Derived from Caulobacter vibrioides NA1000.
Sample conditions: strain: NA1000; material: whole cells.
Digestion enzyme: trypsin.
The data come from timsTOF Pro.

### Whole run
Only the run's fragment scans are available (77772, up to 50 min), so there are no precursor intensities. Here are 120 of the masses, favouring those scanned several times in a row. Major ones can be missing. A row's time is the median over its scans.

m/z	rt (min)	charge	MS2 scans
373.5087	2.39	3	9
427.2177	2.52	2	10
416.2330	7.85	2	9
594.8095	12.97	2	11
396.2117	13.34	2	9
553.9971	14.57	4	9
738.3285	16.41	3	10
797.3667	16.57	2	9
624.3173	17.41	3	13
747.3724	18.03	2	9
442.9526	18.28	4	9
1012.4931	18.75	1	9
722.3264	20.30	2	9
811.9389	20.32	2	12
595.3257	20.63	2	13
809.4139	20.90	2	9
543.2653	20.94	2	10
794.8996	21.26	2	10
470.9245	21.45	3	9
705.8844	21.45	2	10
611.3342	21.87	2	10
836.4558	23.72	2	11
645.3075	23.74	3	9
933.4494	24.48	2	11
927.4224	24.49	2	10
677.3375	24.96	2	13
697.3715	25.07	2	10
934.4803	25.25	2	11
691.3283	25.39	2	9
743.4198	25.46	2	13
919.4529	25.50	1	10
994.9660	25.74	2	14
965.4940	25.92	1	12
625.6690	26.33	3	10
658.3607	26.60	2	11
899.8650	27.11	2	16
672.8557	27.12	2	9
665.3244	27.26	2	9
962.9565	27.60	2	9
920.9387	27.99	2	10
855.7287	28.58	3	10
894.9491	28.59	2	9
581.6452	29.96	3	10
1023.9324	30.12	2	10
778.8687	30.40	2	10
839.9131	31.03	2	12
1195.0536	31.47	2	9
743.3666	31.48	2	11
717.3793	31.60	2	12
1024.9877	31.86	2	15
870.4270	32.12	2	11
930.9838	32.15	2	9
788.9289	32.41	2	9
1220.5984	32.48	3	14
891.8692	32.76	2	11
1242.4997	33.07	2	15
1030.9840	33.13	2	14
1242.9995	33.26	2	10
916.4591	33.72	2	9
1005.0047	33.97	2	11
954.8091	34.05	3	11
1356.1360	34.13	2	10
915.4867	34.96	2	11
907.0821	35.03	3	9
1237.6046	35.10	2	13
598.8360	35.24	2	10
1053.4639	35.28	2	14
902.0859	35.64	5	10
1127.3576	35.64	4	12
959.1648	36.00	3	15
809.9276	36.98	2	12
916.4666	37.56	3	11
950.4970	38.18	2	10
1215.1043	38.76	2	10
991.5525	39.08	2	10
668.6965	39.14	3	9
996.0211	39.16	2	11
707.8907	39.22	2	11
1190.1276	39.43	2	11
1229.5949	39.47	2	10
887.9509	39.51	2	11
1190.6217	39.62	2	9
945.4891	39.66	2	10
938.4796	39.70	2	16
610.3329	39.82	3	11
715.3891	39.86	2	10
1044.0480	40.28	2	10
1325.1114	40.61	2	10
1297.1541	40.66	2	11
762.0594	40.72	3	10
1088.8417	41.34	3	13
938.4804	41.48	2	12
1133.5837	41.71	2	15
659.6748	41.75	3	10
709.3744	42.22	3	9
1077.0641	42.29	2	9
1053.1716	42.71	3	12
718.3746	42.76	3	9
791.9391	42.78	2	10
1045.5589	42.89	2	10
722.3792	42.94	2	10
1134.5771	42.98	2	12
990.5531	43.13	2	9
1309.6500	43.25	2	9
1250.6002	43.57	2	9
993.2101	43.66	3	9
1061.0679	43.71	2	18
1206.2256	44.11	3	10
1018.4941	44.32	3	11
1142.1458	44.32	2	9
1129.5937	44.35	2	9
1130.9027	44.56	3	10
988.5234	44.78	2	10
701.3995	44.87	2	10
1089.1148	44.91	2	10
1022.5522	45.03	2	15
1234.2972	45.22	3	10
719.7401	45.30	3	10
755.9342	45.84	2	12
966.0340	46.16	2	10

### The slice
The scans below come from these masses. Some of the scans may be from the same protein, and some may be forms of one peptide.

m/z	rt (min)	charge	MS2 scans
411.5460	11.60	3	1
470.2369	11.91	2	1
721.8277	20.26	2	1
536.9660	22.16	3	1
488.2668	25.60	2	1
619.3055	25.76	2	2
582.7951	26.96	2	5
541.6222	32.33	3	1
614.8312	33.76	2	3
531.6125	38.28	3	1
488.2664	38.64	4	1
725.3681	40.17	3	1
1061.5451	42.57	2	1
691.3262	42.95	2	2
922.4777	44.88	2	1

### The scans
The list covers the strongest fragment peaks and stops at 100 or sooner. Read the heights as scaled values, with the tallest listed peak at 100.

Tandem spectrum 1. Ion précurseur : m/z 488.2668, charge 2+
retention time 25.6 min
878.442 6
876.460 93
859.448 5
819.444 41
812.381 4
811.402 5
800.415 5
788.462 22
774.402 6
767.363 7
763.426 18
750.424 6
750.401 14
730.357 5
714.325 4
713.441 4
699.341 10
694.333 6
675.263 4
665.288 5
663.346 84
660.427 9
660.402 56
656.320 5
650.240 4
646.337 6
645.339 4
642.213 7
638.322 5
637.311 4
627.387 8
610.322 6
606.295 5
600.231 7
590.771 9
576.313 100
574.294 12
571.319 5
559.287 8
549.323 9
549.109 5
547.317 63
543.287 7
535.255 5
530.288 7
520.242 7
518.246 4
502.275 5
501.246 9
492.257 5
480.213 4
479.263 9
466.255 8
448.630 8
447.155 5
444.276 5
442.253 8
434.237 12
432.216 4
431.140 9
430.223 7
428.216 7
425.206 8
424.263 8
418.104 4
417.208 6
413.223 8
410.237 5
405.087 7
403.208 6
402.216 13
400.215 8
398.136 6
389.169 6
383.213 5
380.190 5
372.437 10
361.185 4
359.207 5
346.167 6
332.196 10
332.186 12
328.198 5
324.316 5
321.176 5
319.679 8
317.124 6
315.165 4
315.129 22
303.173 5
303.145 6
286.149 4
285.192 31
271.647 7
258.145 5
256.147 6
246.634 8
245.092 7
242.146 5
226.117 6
Ions assigned:
| m/z | ion |
|---|---|
| 332.20 | y3 +GQK |
| 479.26 | y4 +F |
| 576.31 | y5 +P |
| 663.35 | y6 +S |
| 819.44 | y8 +GV |
| 876.46 | y9 +G |
| 400.22 | b5 |
| 258.15 | y2-NH3 |
| 315.17 | y3-NH3 |
| 559.29 | y5-NH3 |
| 645.34 | y6-H2O |
| 430.22 | y9-NH3++ |
| 811.40 | b9-H2O |
| 812.38 | b9-NH3 |
Peptide: VGGVSPFGQK
Estimated confidence: high, 99%
Another precursor seems to contribute: DAGAIIASTR/2 at m/z 487.76, with b4 315.13, b5 428.22, y4 434.24, y5 547.32, y6 660.40, y8 788.46, b9 800.42

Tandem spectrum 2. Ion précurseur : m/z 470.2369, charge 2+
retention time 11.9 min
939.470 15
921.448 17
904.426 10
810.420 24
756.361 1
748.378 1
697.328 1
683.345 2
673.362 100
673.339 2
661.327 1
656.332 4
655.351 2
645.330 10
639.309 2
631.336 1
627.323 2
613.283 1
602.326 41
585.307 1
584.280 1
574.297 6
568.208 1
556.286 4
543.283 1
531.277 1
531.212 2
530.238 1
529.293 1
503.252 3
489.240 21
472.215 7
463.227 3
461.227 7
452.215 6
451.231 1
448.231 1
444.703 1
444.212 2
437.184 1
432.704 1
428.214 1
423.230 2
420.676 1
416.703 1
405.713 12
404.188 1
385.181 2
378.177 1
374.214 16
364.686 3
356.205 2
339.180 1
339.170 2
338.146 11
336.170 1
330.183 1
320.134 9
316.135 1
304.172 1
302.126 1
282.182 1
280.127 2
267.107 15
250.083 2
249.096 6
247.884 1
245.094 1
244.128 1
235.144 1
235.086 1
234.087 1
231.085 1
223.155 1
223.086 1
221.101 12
Ions assigned:
| m/z | ion |
|---|---|
| 374.21 | y3 +QAR |
| 489.24 | y4 +D |
| 602.33 | y5 +L |
| 673.36 | y6 +A |
| 810.42 | y7 +H |
| 405.71 | y7++ |
| 267.11 | b2 +EH |
| 338.15 | b3 +A |
| 451.23 | b4 +L |
| 356.21 | y3-H2O |
| 472.22 | y4-NH3 |
| 655.35 | y6-H2O |
| 656.33 | y6-NH3 |
| 249.10 | b2-H2O |
| 320.13 | b3-H2O |
| 461.23 | prec-H2O++ |
| 428.21 | int. ALDQ |
Peptide: EHALDQAR
Estimated confidence: high, 99%

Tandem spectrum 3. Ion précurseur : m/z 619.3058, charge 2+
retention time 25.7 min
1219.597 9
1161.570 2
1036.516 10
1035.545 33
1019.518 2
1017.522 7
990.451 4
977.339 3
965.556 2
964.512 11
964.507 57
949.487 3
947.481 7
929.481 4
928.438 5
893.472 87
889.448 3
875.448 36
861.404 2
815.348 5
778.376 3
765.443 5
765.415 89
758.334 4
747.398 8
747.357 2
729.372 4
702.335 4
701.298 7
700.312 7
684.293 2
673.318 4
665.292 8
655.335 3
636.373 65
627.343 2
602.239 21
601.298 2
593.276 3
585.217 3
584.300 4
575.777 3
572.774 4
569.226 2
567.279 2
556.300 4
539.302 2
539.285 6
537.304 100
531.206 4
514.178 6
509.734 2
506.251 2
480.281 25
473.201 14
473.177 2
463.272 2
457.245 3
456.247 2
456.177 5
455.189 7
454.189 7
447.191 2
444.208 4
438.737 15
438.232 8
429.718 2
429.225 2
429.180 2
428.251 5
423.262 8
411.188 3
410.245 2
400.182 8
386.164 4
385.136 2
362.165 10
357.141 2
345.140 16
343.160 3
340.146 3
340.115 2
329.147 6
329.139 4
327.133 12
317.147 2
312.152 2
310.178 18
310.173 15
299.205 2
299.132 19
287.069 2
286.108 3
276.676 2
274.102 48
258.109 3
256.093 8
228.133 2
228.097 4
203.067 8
Ions assigned:
| m/z | ion |
|---|---|
| 310.18 | y2 +YK |
| 423.26 | y3 +I |
| 480.28 | y4 +G |
| 537.30 | y5 +G |
| 636.37 | y6 +V |
| 765.42 | y7 +E |
| 893.47 | y8 +Q |
| 964.51 | y9 +A |
| 1035.55 | y10 +A |
| 203.07 | b2 +SD |
| 274.10 | b3 +A |
| 345.14 | b4 +A |
| 473.20 | b5 +Q |
| 602.24 | b6 +E |
| 701.30 | b7 +V |
| 758.33 | b8 +G |
| 815.35 | b9 +G |
| 928.44 | b10 +I |
| 747.40 | y7-H2O |
| 875.45 | y8-H2O |
| 438.23 | y8-H2O++ |
| 947.48 | y9-NH3 |
| 1017.52 | y10-H2O |
| 567.28 | y11-NH3++ |
| 256.09 | b3-H2O |
| 327.13 | b4-H2O |
| 455.19 | b5-H2O |
| 456.18 | b5-NH3 |
| 585.22 | b6-NH3 |
| 684.29 | b7-NH3 |
| 317.15 | a4 |
| 673.32 | a7 |
| 228.13 | int. GGI |
| 258.11 | int. QE |
| 329.15 | int. AQE |
| 343.16 | int. EVGG |
| 400.18 | int. AAQE |
Peptide: SDAAQEVGGIYK
Estimated confidence: high, 99%

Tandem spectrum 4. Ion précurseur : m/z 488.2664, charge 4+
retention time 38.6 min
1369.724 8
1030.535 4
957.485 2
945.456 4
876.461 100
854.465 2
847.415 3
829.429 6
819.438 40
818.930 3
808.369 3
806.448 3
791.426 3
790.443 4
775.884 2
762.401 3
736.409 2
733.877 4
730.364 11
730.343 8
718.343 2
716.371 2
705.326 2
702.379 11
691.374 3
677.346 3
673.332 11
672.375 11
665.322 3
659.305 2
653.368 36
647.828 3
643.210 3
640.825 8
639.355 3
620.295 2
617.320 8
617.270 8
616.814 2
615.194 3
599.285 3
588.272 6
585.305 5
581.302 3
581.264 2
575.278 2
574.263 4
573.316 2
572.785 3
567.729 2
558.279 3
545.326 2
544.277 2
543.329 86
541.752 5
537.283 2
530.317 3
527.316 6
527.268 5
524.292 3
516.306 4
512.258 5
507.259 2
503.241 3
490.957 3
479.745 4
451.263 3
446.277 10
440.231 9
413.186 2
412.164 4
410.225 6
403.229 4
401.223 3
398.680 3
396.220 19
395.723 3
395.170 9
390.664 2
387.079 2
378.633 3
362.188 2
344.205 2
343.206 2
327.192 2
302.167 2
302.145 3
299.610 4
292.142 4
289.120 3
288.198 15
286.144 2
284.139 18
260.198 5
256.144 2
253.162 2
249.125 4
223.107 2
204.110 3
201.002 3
Ions assigned:
| m/z | ion |
|---|---|
| 288.20 | y2 +IR |
| 403.23 | y3 +D |
| 516.31 | y4 +I |
| 653.37 | y5 +H |
| 327.19 | y5++ |
| 790.44 | y6 +H |
| 395.72 | y6++ |
| 581.30 | y9++ +FSH |
| 616.81 | y10++ +A |
| 733.88 | y12++ +PH |
| 818.93 | y14++ +LG |
| 572.79 | y9-NH3++ |
Peptide: LSLLGPHAFSHHHIDIR
Estimated confidence: fairly high, 90%
Another precursor seems to contribute: VGFEPWLK/2 at m/z 488.27, with y2 260.20, y3 446.28, y4 543.33, y5 672.38, y6 819.44, b7 829.43, y7 876.46

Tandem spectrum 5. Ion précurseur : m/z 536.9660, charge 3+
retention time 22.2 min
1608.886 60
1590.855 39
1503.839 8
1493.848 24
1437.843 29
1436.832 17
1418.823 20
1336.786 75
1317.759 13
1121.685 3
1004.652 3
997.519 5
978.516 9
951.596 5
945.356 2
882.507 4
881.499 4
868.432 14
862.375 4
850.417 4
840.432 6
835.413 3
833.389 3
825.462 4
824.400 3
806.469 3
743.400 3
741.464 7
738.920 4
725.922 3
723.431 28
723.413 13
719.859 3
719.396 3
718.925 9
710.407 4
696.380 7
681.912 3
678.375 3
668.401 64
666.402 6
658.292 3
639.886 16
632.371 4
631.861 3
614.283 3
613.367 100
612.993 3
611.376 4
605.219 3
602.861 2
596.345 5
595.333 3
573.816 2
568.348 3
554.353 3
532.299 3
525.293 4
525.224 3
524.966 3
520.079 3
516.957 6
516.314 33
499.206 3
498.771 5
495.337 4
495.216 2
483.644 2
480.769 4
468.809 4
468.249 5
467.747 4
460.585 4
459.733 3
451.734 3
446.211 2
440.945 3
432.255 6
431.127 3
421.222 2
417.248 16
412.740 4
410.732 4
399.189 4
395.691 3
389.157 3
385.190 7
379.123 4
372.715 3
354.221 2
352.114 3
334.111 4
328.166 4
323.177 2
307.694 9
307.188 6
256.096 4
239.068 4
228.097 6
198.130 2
Ions assigned:
| m/z | ion |
|---|---|
| 417.25 | y3 +LER |
| 516.31 | y4 +V |
| 613.37 | y5 +P |
| 307.19 | y5++ |
| 741.46 | y6 +K |
| 951.60 | y8 +PL |
| 554.35 | y9++ +R |
| 611.38 | y10++ +N |
| 639.89 | y11++ +G |
| 668.40 | y12++ +G |
| 1436.83 | y13 +T |
| 718.93 | y13++ |
| 1493.85 | y14 +G |
| 658.29 | b7 |
| 868.43 | b9 +PL |
| 498.77 | b10++ +K |
| 596.35 | y5-NH3 |
| 602.86 | y10-NH3++ |
| 1317.76 | y12-H2O |
| 1418.82 | y13-H2O |
| 710.41 | y13-NH3++ |
| 738.92 | y14-NH3++ |
| 256.10 | b3-H2O |
| 850.42 | b9-H2O |
| 978.52 | b10-H2O |
| 840.43 | a9 |
| 1608.89 | prec |
| 1437.84 | y13 isotope |
Peptide: DGTGGNRPLKPVLER
Estimated confidence: high, 99%

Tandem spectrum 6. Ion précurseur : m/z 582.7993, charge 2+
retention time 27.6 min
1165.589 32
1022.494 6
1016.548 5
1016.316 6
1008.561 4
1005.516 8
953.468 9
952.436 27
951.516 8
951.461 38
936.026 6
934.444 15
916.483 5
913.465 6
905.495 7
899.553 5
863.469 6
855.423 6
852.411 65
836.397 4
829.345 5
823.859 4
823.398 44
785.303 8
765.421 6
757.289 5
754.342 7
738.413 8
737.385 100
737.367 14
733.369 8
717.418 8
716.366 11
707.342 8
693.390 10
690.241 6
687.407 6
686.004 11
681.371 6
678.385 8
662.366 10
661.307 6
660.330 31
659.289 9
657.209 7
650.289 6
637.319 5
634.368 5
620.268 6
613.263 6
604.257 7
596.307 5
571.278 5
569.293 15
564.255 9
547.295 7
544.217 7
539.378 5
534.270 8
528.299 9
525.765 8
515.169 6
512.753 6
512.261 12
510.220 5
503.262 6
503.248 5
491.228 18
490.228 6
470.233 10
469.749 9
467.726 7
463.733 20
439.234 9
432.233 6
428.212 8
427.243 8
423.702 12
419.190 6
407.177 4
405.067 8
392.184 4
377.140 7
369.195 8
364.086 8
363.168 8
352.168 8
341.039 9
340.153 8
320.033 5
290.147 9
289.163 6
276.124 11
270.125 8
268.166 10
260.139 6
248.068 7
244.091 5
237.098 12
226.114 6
Ions assigned:
| m/z | ion |
|---|---|
| 432.23 | y3 +AWR |
| 569.29 | y4 +H |
| 737.39 | y6 +PA |
| 369.20 | y6++ |
| 852.41 | y7 +D |
| 428.21 | b5 |
| 596.31 | b7 +PA |
| 733.37 | b8 +H |
| 503.25 | y9-NH3++ |
Peptide: AAGLDPAHAWR
Estimated confidence: fairly high, 90%

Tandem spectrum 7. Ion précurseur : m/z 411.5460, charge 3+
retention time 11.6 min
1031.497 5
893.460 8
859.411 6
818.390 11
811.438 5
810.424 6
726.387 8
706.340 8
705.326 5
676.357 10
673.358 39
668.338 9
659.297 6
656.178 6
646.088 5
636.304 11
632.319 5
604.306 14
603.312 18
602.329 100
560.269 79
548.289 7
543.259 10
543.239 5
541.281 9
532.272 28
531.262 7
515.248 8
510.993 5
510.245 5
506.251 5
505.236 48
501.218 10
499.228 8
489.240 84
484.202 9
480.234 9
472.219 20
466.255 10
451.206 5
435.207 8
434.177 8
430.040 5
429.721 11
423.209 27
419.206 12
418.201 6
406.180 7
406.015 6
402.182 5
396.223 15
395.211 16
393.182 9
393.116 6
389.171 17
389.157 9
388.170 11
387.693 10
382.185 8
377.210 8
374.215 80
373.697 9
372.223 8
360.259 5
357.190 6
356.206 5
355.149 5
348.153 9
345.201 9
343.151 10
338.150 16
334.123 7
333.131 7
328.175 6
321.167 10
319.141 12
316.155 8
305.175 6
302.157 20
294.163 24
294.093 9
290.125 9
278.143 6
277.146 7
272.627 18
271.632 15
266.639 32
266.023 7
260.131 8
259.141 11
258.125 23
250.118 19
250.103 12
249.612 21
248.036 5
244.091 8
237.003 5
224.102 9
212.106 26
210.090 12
Relative to scan 2, this peptide measures about 293.16 Da heavier. The peaks in common include that scan's y3, y4, y5, y6 and y7. Shifted by that mass: scan 2's b2 to 560.27 (b4 here).
Ions assigned:
| m/z | ion |
|---|---|
| 374.22 | y3 +QAR |
| 489.24 | y4 +D |
| 602.33 | y5 +L |
| 673.36 | y6 +A |
| 810.42 | y7 +H |
| 548.29 | y9++ +RE |
| 294.16 | b2 +HR |
| 423.21 | b3 +E |
| 212.11 | b3++ |
| 560.27 | b4 +H |
| 316.16 | b5++ +A |
| 859.41 | b7 +LD |
| 357.19 | y3-NH3 |
| 472.22 | y4-NH3 |
| 328.18 | y6-H2O++ |
| 277.15 | b2-NH3 |
| 406.18 | b3-NH3 |
| 543.24 | b4-NH3 |
| 271.63 | b4-H2O++ |
| 726.39 | b6-H2O |
| 395.21 | a3 |
| 532.27 | a4 |
| 244.09 | int. DQ |
Peptide: HREHALDQAR
Estimated confidence: high, 99%

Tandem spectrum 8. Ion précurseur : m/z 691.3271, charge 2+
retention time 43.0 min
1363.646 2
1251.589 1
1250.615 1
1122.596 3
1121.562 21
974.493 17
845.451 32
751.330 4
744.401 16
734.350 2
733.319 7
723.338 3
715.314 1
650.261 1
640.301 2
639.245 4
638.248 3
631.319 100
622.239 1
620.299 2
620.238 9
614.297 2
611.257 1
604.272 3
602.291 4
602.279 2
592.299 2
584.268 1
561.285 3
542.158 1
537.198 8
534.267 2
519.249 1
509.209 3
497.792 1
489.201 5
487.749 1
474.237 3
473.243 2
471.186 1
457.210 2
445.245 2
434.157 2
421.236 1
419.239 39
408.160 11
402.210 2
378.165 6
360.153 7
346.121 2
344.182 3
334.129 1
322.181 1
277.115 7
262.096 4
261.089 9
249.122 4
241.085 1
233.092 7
Ions assigned:
| m/z | ion |
|---|---|
| 322.18 | y2 +FR |
| 419.24 | y3 +P |
| 534.27 | y4 +D |
| 631.32 | y5 +P |
| 744.40 | y6 +L |
| 845.45 | y7 +T |
| 974.49 | y8 +E |
| 487.75 | y8++ |
| 1121.56 | y9 +F |
| 561.29 | y9++ |
| 1250.62 | y10 +E |
| 261.09 | b2 +ME |
| 408.16 | b3 +F |
| 537.20 | b4 +E |
| 638.25 | b5 +T |
| 751.33 | b6 +L |
| 402.21 | y3-NH3 |
| 614.30 | y5-NH3 |
| 620.24 | b5-H2O |
| 733.32 | b6-H2O |
| 233.09 | a2 |
| 509.21 | a4 |
| 723.34 | a6 |
| 344.18 | int. ETL |
| 360.15 | int. DPF |
| 378.17 | int. FET |
| 457.21 | int. PDPF |
Peptide: MEFETLPDPFR
Estimated confidence: high, 99%

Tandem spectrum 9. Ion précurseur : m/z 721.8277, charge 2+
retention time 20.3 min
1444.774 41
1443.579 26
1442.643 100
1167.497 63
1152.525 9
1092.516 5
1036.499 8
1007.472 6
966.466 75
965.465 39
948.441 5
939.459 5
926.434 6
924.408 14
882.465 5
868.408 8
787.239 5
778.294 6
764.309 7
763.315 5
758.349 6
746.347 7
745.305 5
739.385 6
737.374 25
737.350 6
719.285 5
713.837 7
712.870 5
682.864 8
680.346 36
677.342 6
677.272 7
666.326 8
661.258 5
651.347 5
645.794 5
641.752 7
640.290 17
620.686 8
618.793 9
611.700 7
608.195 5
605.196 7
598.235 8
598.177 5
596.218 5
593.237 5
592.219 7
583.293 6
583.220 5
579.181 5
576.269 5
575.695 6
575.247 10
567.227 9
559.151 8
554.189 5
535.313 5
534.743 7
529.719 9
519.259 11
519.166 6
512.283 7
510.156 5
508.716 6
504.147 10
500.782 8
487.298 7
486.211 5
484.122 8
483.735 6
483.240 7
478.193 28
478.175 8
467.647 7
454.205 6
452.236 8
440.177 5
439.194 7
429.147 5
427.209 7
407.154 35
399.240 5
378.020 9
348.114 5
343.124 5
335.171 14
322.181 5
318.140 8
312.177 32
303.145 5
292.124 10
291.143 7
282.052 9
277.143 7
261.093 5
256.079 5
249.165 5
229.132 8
Ions assigned:
| m/z | ion |
|---|---|
| 312.18 | y2 +HR |
| 427.21 | y3 +D |
| 583.29 | y5 +GV |
| 680.35 | y6 +P |
| 737.37 | y7 +G |
| 868.41 | y8 +M |
| 965.47 | y9 +P |
| 483.24 | y9++ |
| 1036.50 | y10 +A |
| 576.27 | y11++ +D |
| 640.29 | y12++ +Q |
| 292.12 | b2 +YQ |
| 407.15 | b3 +D |
| 478.19 | b4 +A |
| 575.25 | b5 +P |
| 763.32 | b7 +MG |
| 948.44 | y9-NH3 |
| 745.31 | b7-H2O |
| 1442.64 | prec |
Peptide: YQDAPMGPGVDHR
Estimated confidence: high, 99%

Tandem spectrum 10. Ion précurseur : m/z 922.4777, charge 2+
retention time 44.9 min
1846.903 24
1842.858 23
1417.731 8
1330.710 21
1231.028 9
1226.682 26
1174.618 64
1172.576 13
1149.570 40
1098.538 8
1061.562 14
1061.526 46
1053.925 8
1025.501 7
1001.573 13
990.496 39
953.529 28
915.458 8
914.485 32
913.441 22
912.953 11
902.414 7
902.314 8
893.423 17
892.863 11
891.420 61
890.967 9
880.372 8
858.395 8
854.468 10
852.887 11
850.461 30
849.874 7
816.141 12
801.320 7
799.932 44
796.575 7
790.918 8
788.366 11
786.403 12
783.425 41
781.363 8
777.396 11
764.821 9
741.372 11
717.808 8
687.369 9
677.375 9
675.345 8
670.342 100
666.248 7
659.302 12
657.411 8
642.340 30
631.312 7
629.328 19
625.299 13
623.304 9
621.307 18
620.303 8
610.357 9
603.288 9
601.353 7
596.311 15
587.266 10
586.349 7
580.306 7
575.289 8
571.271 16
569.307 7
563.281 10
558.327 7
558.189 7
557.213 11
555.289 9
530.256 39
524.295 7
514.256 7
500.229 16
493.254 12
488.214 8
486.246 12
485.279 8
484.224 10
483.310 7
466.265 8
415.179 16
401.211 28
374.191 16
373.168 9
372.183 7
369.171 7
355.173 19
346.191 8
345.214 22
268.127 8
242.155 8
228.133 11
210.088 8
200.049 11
Ions assigned:
| m/z | ion |
|---|---|
| 401.21 | y3 +PER |
| 530.26 | y4 +E |
| 629.33 | y5 +V |
| 891.42 | y7 +DF |
| 990.50 | y8 +V |
| 1061.53 | y9 +A |
| 1174.62 | y10 +L |
| 1330.71 | y12 +GV |
| 514.26 | b5 |
| 571.27 | b6 +G |
| 670.34 | b7 +V |
| 783.43 | b8 +L |
| 854.47 | b9 +A |
| 953.53 | b10 +V |
Peptide: GLVDEGVLAVDFVEPER
Estimated confidence: high, 99%

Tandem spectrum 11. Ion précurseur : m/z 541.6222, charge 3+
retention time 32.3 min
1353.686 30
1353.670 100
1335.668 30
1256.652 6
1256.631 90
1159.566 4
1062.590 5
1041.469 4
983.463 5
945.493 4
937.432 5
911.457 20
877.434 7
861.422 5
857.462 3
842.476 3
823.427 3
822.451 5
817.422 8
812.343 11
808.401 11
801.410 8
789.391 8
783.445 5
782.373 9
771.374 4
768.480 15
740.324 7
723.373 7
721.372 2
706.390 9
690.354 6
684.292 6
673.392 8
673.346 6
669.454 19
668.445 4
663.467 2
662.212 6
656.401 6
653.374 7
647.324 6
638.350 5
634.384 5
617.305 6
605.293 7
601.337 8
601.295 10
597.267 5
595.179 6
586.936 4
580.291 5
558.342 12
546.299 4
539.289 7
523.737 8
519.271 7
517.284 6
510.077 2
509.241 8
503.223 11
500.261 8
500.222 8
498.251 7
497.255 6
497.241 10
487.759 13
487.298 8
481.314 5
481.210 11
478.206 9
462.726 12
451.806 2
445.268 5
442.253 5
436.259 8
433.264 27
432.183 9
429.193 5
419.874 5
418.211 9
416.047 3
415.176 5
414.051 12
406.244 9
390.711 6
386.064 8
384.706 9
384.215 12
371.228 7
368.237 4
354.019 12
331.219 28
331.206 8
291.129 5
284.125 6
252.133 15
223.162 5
Ions assigned:
| m/z | ion |
|---|---|
| 331.22 | y2 +RR |
| 517.28 | y4 +AD |
| 1159.57 | y10 |
| 580.29 | y10++ |
| 1256.63 | y11 +P |
| 1353.67 | y12 +P |
| 500.26 | y4-NH3 |
| 1335.67 | y12-H2O |
| 252.13 | int. PPG |
| 284.13 | int. PGE |
Peptide: GVLPPGELEVDADRR
Estimated confidence: fairly high, 90%

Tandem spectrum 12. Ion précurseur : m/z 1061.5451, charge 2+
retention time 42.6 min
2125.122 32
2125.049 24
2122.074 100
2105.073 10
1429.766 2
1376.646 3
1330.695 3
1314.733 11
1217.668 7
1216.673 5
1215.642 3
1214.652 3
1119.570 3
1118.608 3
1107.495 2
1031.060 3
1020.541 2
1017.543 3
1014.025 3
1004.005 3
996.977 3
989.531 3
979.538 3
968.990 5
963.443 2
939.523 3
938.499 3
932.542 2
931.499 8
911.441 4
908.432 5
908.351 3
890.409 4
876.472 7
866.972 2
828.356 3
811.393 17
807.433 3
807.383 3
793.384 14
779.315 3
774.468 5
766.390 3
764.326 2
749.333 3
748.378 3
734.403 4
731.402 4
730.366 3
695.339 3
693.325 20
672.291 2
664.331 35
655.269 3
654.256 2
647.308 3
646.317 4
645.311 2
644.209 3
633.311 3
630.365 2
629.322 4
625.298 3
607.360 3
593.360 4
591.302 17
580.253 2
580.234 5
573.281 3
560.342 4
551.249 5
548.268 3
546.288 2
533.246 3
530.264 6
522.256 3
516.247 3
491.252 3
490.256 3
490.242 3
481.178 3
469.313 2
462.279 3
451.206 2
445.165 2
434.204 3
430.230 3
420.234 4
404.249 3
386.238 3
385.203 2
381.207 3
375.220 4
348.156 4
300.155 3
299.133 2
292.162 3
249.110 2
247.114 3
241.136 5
Ions assigned:
| m/z | ion |
|---|---|
| 375.22 | y3 +LDK |
| 490.26 | y4 +D |
| 591.30 | y5 +T |
| 876.47 | y8 +ATI |
| 1214.65 | y11 +PQL |
| 1429.77 | y13 +TN |
| 938.50 | y17++ |
| 247.11 | b2 +VM(ox) |
| 451.21 | b4 +FG |
| 580.25 | b5 +E |
| 693.33 | b6 +I |
| 908.43 | b8 +TN |
| 573.28 | y5-H2O |
| 516.25 | b5-CH4SO |
| 890.41 | b8-H2O |
Peptide: VM(ox)FGEITNPQLATITDLDK
Estimated confidence: fairly high, 90%

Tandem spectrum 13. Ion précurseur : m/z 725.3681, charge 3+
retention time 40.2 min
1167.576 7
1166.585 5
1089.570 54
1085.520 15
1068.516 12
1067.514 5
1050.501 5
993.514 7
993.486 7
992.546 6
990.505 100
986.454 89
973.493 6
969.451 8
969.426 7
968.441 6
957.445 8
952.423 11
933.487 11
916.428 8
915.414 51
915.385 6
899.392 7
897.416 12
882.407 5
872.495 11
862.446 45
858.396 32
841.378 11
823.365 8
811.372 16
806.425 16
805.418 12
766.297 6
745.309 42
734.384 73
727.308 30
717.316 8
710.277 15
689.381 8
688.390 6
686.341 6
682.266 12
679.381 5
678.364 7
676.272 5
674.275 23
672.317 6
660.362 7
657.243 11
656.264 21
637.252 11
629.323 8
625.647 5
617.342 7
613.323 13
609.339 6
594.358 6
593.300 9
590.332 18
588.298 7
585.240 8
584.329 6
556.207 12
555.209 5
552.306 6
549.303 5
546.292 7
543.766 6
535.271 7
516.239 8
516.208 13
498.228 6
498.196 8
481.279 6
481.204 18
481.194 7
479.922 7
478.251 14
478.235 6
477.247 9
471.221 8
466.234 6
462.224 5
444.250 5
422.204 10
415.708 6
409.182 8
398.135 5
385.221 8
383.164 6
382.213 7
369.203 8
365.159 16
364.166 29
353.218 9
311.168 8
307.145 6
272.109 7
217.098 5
Ions assigned:
| m/z | ion |
|---|---|
| 307.15 | y2 +C(cam)K |
| 364.17 | y3 +G |
| 477.25 | y4 +I |
| 590.33 | y5 +L |
| 734.38 | y7 +GS |
| 805.42 | y8 +A |
| 862.45 | y9 +G |
| 933.49 | y10 +A |
| 990.51 | y11 +G |
| 1089.57 | y12 +V |
| 516.21 | b5 |
| 674.28 | b7 +GT |
| 745.31 | b8 +A |
| 858.40 | b9 +I |
| 915.41 | b10 +G |
| 986.45 | b11 +A |
| 1085.52 | b12 +V |
| 973.49 | y11-NH3 |
| 398.14 | b4-NH3 |
| 498.20 | b5-H2O |
| 555.21 | b6-H2O |
| 556.21 | b6-NH3 |
| 656.26 | b7-H2O |
| 657.24 | b7-NH3 |
| 727.31 | b8-H2O |
| 841.38 | b9-NH3 |
| 897.42 | b10-H2O |
| 968.44 | b11-H2O |
| 969.43 | b11-NH3 |
| 1067.51 | b12-H2O |
| 1166.59 | b13-H2O |
| 1167.58 | b13-NH3 |
| 717.32 | a8 |
Peptide: NDQGTGTAIGAVVGAGAGSLIGC(cam)K
Estimated confidence: high, 99%

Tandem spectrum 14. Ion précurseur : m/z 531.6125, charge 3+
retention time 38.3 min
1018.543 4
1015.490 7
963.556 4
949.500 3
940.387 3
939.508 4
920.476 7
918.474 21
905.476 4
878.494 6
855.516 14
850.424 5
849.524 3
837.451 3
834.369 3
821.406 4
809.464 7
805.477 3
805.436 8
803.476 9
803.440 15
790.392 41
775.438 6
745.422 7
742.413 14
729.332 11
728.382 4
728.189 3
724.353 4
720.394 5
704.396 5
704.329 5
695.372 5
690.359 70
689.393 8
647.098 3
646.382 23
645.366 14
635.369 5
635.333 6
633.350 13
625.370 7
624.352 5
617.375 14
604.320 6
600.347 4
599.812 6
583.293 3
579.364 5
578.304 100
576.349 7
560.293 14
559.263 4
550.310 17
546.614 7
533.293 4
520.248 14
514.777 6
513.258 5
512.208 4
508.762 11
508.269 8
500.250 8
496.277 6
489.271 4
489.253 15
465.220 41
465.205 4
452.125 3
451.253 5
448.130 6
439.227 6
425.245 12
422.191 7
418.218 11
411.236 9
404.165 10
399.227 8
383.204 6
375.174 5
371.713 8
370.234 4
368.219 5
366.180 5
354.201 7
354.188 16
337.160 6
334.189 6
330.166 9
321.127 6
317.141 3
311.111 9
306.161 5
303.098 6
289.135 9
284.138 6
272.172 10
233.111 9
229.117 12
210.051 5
Ions assigned:
| m/z | ion |
|---|---|
| 306.16 | y2 +MR |
| 520.25 | y4 +VD |
| 633.35 | y5 +L |
| 690.36 | y6 +G |
| 803.44 | y7 +I |
| 918.47 | y8 +D |
| 508.27 | y9++ +P |
| 728.38 | y14++ |
| 337.16 | b4 |
| 465.22 | b5 +Q |
| 233.11 | b5++ |
| 578.30 | b6 +L |
| 790.39 | b8 +PD |
| 289.14 | y2-NH3 |
| 404.17 | y3-NH3 |
| 560.29 | b6-H2O |
| 635.33 | b13-H2O++ |
| 550.31 | a6 |
| 229.12 | int. DI |
| 496.28 | int. PDIGL |
Peptide: HGAAQLPDIGLVDMR
Estimated confidence: high, 99%

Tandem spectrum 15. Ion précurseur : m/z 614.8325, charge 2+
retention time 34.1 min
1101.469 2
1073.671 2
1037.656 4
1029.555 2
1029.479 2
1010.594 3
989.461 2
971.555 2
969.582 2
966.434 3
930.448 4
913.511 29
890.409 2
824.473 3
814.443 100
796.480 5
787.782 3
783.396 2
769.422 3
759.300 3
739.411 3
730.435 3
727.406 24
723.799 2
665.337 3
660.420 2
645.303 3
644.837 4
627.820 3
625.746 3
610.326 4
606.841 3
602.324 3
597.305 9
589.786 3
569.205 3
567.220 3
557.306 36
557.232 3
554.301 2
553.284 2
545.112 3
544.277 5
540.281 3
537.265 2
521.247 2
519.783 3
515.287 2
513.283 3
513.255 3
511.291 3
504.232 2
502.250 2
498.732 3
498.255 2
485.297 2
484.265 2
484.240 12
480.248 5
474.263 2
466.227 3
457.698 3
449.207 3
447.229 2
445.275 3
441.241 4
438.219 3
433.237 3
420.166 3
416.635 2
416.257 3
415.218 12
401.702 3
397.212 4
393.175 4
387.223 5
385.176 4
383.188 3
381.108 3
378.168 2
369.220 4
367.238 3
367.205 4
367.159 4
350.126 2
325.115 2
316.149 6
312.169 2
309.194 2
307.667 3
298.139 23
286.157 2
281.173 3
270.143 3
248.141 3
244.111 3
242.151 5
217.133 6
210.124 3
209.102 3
Ions assigned:
| m/z | ion |
|---|---|
| 557.31 | y5 |
| 307.67 | y6++ +G |
| 727.41 | y7 +I |
| 814.44 | y8 +S |
| 913.51 | y9 +V |
| 316.15 | b3 +DSL |
| 415.22 | b4 +V |
| 502.25 | b5 +S |
| 540.28 | y5-NH3 |
| 597.31 | y6-NH3 |
| 298.14 | b3-H2O |
| 397.21 | b4-H2O |
| 484.24 | b5-H2O |
| 387.22 | a4 |
Peptide: DSLVSIGPGVER
Estimated confidence: high, 99%

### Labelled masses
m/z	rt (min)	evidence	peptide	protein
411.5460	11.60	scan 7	HREHALDQAR	divJ
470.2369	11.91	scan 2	EHALDQAR	divJ
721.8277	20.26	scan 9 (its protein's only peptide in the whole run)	YQDAPMGPGVDHR	Uncharacterized protein (A0A0H3CC07) (rests on one peptide)
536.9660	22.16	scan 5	DGTGGNRPLKPVLER	priA
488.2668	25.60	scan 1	VGGVSPFGQK	Cys-tRNA(Pro)/Cys-tRNA(Cys) deacylase (A0A0H3C8E7)
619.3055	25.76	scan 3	SDAAQEVGGIYK	SH3 domain protein (A0A0H3CAX6)
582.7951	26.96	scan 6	AAGLDPAHAWR	divJ
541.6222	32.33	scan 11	GVLPPGELEVDADRR	divJ
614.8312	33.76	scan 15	DSLVSIGPGVER	priA
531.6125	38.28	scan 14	HGAAQLPDIGLVDMR	priA
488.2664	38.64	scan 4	LSLLGPHAFSHHHIDIR	Conserved transmembrane protein (A0A0H3CB75)
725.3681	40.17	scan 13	NDQGTGTAIGAVVGAGAGSLIGC(cam)K	SH3 domain protein (A0A0H3CAX6)
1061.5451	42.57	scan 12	VM(ox)FGEITNPQLATITDLDK	nuoM
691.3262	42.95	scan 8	MEFETLPDPFR	a variant or close relative of divJ
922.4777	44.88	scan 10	GLVDEGVLAVDFVEPER	priA

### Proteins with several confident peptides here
- Scans 2, 6, 7, 8 and 11: 5 peptides of Histidine protein kinase DivJ (divJ, Q03228) or of its close relatives.
- Scans 3 and 13: 2 peptides of SH3 domain protein (CCNA_03169, A0A0H3CAX6). These scans cover residues 74-97 and 101-112 of its 194 residues.
- Scans 5, 10, 14 and 15: 4 peptides of Replication restart protein PriA (priA, A0A0H3C3D4). These scans cover residues 51-65, 156-172, 371-385 and 475-486 of its 719 residues.